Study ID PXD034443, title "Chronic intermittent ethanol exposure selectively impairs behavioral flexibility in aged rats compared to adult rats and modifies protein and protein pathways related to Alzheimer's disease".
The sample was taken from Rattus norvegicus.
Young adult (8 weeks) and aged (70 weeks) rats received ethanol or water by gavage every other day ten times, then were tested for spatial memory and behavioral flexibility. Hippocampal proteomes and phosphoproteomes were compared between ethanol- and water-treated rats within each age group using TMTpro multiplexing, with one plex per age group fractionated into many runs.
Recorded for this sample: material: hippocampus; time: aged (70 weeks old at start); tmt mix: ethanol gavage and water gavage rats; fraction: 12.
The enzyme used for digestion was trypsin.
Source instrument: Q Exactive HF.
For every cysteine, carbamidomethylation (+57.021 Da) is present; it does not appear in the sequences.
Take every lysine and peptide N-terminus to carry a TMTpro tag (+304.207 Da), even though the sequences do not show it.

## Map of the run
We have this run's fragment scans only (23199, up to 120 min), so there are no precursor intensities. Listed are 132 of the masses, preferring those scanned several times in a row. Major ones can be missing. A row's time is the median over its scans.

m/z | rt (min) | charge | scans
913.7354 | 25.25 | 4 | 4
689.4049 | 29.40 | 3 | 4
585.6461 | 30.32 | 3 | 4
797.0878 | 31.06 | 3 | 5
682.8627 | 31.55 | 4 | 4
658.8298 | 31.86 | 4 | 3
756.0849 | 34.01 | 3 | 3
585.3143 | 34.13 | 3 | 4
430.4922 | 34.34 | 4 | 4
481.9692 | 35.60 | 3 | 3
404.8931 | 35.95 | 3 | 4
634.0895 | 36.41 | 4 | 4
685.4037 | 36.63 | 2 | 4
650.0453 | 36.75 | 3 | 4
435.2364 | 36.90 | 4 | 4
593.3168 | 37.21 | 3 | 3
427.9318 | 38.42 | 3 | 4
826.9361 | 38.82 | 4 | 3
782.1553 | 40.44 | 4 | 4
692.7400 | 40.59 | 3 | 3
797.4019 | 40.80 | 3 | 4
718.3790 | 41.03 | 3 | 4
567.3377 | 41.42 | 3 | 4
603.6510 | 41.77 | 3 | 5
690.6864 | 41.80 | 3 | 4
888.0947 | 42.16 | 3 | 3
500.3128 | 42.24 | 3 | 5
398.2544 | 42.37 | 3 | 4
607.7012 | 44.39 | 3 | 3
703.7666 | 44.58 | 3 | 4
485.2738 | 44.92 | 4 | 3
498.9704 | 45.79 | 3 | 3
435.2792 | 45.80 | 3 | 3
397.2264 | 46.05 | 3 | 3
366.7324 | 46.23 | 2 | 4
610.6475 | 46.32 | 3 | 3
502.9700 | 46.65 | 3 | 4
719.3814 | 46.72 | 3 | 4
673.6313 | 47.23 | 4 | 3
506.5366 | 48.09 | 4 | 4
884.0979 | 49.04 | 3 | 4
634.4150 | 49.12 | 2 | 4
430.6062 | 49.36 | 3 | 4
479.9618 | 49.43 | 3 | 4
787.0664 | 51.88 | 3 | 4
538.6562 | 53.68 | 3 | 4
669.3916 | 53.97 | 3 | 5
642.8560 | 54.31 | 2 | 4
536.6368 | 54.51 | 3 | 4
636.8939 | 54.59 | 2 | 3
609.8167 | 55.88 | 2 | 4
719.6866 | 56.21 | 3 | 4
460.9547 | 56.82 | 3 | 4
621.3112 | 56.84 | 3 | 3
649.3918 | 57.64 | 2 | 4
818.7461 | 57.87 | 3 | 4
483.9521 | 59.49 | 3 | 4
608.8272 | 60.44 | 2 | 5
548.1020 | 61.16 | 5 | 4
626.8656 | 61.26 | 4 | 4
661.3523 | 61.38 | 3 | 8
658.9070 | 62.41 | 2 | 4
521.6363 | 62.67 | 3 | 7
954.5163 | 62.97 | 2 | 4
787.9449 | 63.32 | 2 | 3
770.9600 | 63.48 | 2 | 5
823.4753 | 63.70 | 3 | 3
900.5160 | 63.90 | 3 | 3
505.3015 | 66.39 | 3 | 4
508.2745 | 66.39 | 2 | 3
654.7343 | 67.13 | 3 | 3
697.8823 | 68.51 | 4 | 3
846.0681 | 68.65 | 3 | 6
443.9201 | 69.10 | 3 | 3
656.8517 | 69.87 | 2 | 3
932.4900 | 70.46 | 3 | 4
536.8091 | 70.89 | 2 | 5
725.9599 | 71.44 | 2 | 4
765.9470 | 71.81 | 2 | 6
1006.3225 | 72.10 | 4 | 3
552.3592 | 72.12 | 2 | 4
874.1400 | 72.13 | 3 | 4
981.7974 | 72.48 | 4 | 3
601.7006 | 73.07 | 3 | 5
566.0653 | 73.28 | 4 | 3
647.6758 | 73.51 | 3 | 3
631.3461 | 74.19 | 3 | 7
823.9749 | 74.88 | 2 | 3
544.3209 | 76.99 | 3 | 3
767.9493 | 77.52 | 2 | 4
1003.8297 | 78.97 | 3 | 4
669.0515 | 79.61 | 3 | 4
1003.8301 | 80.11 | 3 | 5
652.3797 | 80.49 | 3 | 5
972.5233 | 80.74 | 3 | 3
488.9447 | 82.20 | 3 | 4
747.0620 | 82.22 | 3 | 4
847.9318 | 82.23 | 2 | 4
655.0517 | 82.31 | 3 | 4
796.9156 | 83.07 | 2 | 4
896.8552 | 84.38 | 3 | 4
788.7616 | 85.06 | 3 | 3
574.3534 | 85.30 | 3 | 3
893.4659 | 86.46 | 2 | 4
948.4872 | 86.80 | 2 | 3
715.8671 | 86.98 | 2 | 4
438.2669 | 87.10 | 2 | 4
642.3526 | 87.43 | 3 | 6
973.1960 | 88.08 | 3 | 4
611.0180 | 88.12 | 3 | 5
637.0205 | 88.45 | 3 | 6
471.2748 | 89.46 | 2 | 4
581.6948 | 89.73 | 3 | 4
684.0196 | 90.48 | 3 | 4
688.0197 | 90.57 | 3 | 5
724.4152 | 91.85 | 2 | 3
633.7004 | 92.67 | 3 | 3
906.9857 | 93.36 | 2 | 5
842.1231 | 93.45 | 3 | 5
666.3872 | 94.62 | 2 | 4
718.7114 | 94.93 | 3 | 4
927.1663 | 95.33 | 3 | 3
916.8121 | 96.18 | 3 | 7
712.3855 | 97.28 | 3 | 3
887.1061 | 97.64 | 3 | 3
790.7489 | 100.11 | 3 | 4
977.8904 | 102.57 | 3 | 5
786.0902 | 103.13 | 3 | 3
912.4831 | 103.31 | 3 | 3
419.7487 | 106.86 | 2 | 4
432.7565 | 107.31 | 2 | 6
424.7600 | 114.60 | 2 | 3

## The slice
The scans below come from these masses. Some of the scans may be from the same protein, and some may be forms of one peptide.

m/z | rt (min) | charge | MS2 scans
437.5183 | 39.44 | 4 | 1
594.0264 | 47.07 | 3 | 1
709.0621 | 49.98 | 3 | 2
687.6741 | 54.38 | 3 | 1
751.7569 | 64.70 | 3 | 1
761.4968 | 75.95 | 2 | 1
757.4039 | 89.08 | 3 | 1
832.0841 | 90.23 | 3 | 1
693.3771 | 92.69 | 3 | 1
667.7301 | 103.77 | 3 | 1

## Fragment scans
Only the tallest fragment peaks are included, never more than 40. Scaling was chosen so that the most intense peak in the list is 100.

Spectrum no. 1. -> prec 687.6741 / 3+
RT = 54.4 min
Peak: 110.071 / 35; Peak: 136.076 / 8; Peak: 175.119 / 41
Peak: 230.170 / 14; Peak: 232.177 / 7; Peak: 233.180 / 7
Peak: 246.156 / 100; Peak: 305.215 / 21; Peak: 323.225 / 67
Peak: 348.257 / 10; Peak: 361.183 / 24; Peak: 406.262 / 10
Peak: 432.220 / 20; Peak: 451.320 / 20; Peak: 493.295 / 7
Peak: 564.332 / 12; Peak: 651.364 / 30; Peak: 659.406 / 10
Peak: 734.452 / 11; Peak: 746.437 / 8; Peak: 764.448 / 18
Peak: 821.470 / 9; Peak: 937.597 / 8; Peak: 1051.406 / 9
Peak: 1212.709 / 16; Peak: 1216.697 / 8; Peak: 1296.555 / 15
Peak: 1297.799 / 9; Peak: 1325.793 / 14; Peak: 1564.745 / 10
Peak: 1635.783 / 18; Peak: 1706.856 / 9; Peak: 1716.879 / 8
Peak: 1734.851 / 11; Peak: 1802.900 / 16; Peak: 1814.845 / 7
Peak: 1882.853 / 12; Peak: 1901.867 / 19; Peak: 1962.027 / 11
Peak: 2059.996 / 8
Interpretation: no peptide assigned

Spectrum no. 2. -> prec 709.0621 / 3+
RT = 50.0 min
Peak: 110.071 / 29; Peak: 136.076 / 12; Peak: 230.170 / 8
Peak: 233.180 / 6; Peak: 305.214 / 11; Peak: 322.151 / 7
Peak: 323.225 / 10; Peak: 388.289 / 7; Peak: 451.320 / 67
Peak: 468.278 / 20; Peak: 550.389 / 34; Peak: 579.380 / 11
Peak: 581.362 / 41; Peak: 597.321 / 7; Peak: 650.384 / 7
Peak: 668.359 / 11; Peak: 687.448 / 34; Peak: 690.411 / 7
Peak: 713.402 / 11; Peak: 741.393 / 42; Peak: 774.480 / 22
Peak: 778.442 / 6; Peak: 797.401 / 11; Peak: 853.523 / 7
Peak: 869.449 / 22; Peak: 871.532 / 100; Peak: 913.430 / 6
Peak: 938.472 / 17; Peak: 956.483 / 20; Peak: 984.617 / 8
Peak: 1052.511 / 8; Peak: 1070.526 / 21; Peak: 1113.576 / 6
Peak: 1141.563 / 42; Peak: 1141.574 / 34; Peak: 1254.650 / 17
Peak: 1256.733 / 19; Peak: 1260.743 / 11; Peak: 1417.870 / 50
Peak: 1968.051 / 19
Interpretation: YLCQSNALPSHVK
Estimated probability: 99%
Protein: NEDD4-like E3 ubiquitin-protein ligase WWP1 (Wwp1, F7FIK1)
Ion assignments: 110.071: imm H | 136.076: imm Y | 305.214: tag ion | 322.151: internal-PSH | 451.320: y1 | 468.278: b1 | 550.389: y2 | 581.362: b2 | 687.448: y3 | 713.402: a3 | 741.393: b3 | 774.480: y4 | 853.523: y5-H2O | 869.449: b4 | 871.532: y5 | 938.472: b5-H2O | 956.483: b5 | 984.617: y6 | 1052.511: b6-H2O | 1070.526: b6 | 1113.576: a7 | 1141.563: b7 | 1254.650: b8 | 1256.733: y9

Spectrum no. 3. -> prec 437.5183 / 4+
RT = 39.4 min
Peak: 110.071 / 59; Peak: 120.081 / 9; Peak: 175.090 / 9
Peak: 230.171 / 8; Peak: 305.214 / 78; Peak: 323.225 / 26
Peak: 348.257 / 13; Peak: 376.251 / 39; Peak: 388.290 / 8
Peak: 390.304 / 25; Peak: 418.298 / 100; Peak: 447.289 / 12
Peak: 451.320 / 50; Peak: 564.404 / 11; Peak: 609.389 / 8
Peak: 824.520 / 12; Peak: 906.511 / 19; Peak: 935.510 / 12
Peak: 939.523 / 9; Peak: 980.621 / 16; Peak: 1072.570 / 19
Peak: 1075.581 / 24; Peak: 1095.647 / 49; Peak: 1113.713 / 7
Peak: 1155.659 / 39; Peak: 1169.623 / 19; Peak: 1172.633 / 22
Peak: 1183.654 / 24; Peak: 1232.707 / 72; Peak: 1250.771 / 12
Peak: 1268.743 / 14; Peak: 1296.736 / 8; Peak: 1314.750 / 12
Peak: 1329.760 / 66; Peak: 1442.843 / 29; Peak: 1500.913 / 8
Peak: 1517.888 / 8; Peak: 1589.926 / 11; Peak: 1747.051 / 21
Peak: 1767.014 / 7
Interpretation: LPHDRPYLK
Estimated probability: 99%
Protein: Ufm1-specific protease 2 (Ufsp2, Q5XIB4)
Ion assignments: 110.071: imm H | 305.214: tag ion | 390.304: a1 | 418.298: b1 | 451.320: y1 | 564.404: y2 | 824.520: y4 | 906.511: b5-NH3 | 980.621: y5 | 1095.647: y6 | 1155.659: a7 | 1183.654: b7 | 1232.707: y7 | 1268.743: a8 | 1296.736: b8 | 1329.760: y8 | 1747.051: precursor

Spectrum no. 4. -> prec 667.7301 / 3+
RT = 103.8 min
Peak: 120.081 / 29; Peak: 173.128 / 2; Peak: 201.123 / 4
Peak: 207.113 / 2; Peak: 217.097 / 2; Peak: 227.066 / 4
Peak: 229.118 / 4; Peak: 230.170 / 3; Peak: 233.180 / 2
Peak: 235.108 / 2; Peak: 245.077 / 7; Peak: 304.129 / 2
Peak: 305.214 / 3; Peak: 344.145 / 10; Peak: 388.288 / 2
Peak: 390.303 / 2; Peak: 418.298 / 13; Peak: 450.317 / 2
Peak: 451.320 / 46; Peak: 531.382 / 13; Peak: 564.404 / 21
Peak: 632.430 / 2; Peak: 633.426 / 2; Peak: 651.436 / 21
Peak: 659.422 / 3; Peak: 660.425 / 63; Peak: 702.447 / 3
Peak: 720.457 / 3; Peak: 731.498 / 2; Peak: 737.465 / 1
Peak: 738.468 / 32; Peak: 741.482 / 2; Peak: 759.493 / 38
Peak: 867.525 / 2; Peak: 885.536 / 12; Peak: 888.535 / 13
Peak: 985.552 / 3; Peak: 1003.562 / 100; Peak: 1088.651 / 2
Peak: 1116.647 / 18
Interpretation: ILEVEDLFSSLK
Estimated probability: 99%
Protein: Protein PALS1 (Pals1, B4F7E7)
Ion assignments: 120.081: imm F | 173.128: internal-SL-CO | 201.123: internal-SL | 207.113: internal-FS-CO | 217.097: internal-FS-H2O | 227.066: internal-ED-H2O | 229.118: internal-EV | 235.108: internal-FS | 245.077: internal-ED | 305.214: tag ion | 344.145: internal-VED | 390.303: a1 | 418.298: b1 | 451.320: y1 | 531.382: b2 | 564.404: y2 | 632.430: a3 | 633.426: y3-H2O | 651.436: y3 | 660.425: b3 | 720.457: y4-H2O | 731.498: a4 | 738.468: y4 | 741.482: b4-H2O | 759.493: b4 | 867.525: y5-H2O | 885.536: y5 | 888.535: b5 | 985.552: b6-H2O | 1003.562: b6 | 1088.651: a7 | 1116.647: b7

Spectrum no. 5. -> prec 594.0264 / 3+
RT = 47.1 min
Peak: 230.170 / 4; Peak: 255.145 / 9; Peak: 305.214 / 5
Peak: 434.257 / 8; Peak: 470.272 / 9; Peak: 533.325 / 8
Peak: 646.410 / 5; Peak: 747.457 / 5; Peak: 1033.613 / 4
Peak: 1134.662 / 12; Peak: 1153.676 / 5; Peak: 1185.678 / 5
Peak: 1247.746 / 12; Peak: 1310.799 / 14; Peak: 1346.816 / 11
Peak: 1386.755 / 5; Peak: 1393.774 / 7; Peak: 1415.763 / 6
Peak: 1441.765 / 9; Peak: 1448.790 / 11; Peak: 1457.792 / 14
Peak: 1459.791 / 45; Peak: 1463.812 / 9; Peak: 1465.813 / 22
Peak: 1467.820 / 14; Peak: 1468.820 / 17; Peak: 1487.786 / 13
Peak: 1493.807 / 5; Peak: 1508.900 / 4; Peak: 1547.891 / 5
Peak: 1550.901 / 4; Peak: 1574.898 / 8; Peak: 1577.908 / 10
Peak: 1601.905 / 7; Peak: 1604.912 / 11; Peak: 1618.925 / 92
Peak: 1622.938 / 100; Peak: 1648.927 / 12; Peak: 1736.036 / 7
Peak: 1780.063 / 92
Interpretation: EVITMKPTPR
Estimated probability: 99%
Protein: Microtubule-associated protein 9 (Map9, D3ZAG3)
Ion assignments: 255.145: y2-NH3 | 305.214: tag ion | 434.257: b1 | 470.272: y4 | 533.325: b2 | 646.410: b3 | 747.457: b4 | 1033.613: y6 | 1134.662: y7 | 1247.746: y8 | 1310.799: b6 | 1346.816: y9 | 1508.900: b8 | 1780.063: precursor

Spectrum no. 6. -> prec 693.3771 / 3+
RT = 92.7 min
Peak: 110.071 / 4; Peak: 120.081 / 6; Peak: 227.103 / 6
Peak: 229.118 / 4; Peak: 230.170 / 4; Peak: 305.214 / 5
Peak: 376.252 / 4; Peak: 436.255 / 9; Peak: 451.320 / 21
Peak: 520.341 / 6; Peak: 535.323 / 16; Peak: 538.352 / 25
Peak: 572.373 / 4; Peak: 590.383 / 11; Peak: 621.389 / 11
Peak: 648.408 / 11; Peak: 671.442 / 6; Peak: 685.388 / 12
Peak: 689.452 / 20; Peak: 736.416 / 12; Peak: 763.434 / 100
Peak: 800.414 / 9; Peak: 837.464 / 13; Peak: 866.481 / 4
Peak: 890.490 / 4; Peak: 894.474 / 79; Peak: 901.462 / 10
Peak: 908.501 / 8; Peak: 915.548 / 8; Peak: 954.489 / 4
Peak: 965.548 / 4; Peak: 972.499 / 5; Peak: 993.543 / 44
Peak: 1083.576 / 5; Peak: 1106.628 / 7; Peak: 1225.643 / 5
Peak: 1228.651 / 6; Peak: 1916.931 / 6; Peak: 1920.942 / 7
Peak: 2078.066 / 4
Interpretation: MVIDMVLATDM(ox)SK
Estimated probability: 99%
Protein: 3',5'-cyclic-AMP phosphodiesterase 4A (Pde4a, P54748) (or a close relative)
Ion assignments: 229.118: internal-ID | 305.214: tag ion | 436.255: b1 | 451.320: y1 | 520.341: y2-H2O | 535.323: b2 | 538.352: y2 | 621.389: y3-CH4SO | 648.408: b3 | 685.388: y3 | 736.416: y4-CH4SO | 763.434: b4 | 800.414: y4 | 837.464: y5-CH4SO | 866.481: a5 | 894.474: b5 | 901.462: y5 | 908.501: y6-CH4SO | 954.489: y6-H2O | 965.548: a6 | 972.499: y6 | 993.543: b6 | 1106.628: b7

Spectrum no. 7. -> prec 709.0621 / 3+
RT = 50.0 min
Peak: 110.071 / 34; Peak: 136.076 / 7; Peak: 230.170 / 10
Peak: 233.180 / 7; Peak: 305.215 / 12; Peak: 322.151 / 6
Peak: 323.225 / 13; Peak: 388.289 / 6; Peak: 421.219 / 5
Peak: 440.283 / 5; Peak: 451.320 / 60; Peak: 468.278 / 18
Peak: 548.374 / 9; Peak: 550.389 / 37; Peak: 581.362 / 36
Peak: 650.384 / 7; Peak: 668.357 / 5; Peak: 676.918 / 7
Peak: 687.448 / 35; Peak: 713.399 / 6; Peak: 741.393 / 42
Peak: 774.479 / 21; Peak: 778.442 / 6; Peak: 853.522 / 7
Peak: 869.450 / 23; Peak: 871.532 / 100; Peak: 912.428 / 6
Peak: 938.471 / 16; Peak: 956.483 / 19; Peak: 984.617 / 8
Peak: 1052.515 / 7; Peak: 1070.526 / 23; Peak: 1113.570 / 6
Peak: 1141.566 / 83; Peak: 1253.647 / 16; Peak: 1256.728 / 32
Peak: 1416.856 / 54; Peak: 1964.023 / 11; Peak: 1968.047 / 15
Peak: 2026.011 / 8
Same precursor as scan 2 and at about the same time. Recurring here: that scan's b7, y1, y2, y3, y4, y5, y6 and y9.
Interpretation: YLCQSNALPSHVK
Estimated probability: 99%
Protein: NEDD4-like E3 ubiquitin-protein ligase WWP1 (Wwp1, F7FIK1)
Ion assignments: 110.071: imm H | 136.076: imm Y | 305.215: tag ion | 322.151: internal-PSH | 421.219: internal-PSHV | 440.283: a1 | 451.320: y1 | 468.278: b1 | 550.389: y2 | 581.362: b2 | 687.448: y3 | 713.399: a3 | 741.393: b3 | 774.479: y4 | 853.522: y5-H2O | 869.450: b4 | 871.532: y5 | 938.471: b5-H2O | 956.483: b5 | 984.617: y6 | 1052.515: b6-H2O | 1070.526: b6 | 1113.570: a7 | 1141.566: b7 | 1256.728: y9

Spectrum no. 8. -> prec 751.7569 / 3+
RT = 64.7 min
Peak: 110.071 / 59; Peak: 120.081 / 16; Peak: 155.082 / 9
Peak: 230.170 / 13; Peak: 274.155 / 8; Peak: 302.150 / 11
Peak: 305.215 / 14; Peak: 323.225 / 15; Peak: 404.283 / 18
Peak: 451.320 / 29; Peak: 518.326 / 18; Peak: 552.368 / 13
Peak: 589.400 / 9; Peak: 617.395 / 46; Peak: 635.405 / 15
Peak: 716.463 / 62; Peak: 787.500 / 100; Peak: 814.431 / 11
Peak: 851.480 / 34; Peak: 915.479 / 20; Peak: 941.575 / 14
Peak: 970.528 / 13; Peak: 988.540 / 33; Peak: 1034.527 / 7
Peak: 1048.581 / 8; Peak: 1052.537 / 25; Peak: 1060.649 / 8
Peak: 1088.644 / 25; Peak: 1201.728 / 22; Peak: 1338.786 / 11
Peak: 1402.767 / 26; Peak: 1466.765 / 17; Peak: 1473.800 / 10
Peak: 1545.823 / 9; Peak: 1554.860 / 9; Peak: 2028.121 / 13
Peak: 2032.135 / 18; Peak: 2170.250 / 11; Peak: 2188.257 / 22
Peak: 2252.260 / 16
Interpretation: VNVVAPGFIHTDM(ox)TK
Estimated probability: 99%
Protein: 3-oxoacyl-[acyl-carrier-protein] reductase (Cbr4, Q7TS56)
Ion assignments: 110.071: imm H | 120.081: imm F | 155.082: internal-PG | 302.150: internal-PGF | 305.215: tag ion | 404.283: b1 | 451.320: y1 | 518.326: b2 | 552.368: y2 | 589.400: a3 | 617.395: b3 | 635.405: y3-CH4SO | 716.463: b4 | 787.500: b5 | 814.431: y4 | 851.480: y5-CH4SO | 915.479: y5 | 941.575: b7 | 988.540: y6-CH4SO | 1034.527: y6-H2O | 1052.537: y6 | 1060.649: a8 | 1088.644: b8 | 1201.728: b9 | 1338.786: b10 | 1402.767: y10-CH4SO | 1466.765: y10 | 1473.800: y11-CH4SO | 1554.860: b12

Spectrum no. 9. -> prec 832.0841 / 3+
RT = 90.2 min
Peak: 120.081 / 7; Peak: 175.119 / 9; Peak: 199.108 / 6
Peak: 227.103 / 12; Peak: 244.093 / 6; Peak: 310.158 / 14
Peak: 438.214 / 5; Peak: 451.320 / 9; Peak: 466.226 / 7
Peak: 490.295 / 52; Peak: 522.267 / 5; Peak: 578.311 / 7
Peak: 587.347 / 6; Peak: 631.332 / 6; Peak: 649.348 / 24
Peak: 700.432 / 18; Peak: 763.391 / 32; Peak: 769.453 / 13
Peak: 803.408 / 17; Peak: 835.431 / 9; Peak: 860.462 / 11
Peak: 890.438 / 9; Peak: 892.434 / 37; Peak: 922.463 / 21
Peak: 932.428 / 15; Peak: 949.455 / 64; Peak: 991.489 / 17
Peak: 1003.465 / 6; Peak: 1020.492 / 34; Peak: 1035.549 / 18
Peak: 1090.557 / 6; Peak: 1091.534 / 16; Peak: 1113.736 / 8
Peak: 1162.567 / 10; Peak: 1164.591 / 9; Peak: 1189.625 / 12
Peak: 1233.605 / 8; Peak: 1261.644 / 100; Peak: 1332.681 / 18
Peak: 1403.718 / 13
Interpretation: SEGANEGAAAAPELSALEEAFR
Estimated probability: 99%
Protein: Tubulin polymerization-promoting protein (Tppp, D3ZQL7)
Ion assignments: 120.081: imm F | 175.119: y1 | 199.108: internal-PE-CO | 227.103: internal-PE | 244.093: internal-NE | 522.267: y4 | 578.311: b3 | 649.348: b4 | 763.391: b5 | 835.431: y7 | 892.434: b6 | 922.463: y8 | 932.428: b7-NH3 | 949.455: b7 | 1003.465: b8-NH3 | 1020.492: b8 | 1035.549: y9 | 1091.534: b9 | 1162.567: b10 | 1164.591: y10 | 1233.605: b11 | 1261.644: y11 | 1332.681: y12 | 1403.718: y13

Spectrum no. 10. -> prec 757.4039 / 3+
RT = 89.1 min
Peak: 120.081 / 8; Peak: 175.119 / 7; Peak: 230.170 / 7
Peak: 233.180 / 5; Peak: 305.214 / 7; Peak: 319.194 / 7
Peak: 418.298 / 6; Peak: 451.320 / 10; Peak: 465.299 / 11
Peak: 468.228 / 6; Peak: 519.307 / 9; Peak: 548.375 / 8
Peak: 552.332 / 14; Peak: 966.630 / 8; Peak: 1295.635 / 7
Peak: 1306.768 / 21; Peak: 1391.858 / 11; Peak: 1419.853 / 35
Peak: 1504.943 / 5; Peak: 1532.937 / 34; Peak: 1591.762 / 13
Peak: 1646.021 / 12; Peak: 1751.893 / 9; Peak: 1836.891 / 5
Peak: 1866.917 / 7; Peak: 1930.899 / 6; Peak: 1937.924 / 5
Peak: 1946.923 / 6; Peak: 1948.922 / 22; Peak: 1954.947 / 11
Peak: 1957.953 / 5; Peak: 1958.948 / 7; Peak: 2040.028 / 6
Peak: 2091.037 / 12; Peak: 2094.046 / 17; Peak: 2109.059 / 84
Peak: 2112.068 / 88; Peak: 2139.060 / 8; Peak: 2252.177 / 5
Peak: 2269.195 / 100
Interpretation: VDTILEFSQNMNTK and a sodium ion in place of a proton (+21.982 Da), position not fixed by the fragments
Estimated probability: 20%
Also possible: RSGQIEGVRQM(ox)HNNAPR - 10%
Protein: Exportin-1 (Xpo1, Q80U96), if the peptide is right
Ion assignments, taking the likeliest candidate: 120.081: imm F | 305.214: tag ion | 451.320: y1 | 519.307: b2 | 1751.893: y12 | 1866.917: y13

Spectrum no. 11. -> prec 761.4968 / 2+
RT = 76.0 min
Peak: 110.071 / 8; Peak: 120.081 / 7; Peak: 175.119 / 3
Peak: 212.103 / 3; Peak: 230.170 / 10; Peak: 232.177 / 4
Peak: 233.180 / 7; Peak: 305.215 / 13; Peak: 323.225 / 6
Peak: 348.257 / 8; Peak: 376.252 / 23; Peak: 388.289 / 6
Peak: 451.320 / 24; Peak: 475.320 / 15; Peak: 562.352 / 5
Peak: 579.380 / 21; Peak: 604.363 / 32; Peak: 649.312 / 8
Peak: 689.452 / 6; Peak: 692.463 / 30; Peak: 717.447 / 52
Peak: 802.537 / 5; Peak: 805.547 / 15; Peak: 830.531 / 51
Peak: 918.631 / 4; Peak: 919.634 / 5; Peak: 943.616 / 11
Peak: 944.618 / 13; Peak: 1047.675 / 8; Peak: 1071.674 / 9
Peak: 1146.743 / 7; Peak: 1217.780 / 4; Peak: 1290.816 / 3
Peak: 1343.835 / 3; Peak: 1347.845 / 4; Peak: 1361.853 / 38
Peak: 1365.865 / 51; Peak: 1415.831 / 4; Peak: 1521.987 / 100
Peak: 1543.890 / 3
Interpretation: AVELIIQK
Estimated probability: 99%
Protein: RNA-binding protein Nova-1 (Nova1, Q80WA4)
Ion assignments: 305.215: tag ion | 348.257: a1 | 376.252: b1 | 451.320: y1 | 475.320: b2 | 562.352: y2-NH3 | 579.380: y2 | 604.363: b3 | 689.452: a4 | 692.463: y3 | 717.447: b4 | 802.537: a5 | 805.547: y4 | 830.531: b5 | 918.631: y5 | 919.634: y5 13C | 943.616: b6 | 944.618: b6 13C | 1047.675: y6 | 1071.674: b7 | 1146.743: y7 | 1521.987: precursor

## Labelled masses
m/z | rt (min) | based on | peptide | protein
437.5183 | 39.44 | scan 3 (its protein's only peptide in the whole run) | LPHDRPYLK | Ufsp2 (rests on one peptide)
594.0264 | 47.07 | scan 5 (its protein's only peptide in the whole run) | EVITMKPTPR | Map9 (rests on one peptide)
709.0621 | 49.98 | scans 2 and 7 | YLCQSNALPSHVK | Wwp1
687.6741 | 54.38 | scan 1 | unknown | -
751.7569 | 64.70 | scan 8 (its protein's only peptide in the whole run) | VNVVAPGFIHTDM(ox)TK | Cbr4 (rests on one peptide)
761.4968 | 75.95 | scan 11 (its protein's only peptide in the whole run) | AVELIIQK | Nova1 (rests on one peptide)
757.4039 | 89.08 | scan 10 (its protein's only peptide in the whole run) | VDTILEFSQNMNTK plus a sodium ion in place of a proton (+21.982 Da), site not determined (only a guess) | Xpo1, if the peptide is right (rests on one peptide)
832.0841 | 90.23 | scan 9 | SEGANEGAAAAPELSALEEAFR | Tppp
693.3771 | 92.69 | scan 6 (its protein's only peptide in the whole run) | MVIDMVLATDM(ox)SK | Pde4a (or a close relative) (rests on one peptide)
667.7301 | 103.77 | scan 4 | ILEVEDLFSSLK | Pals1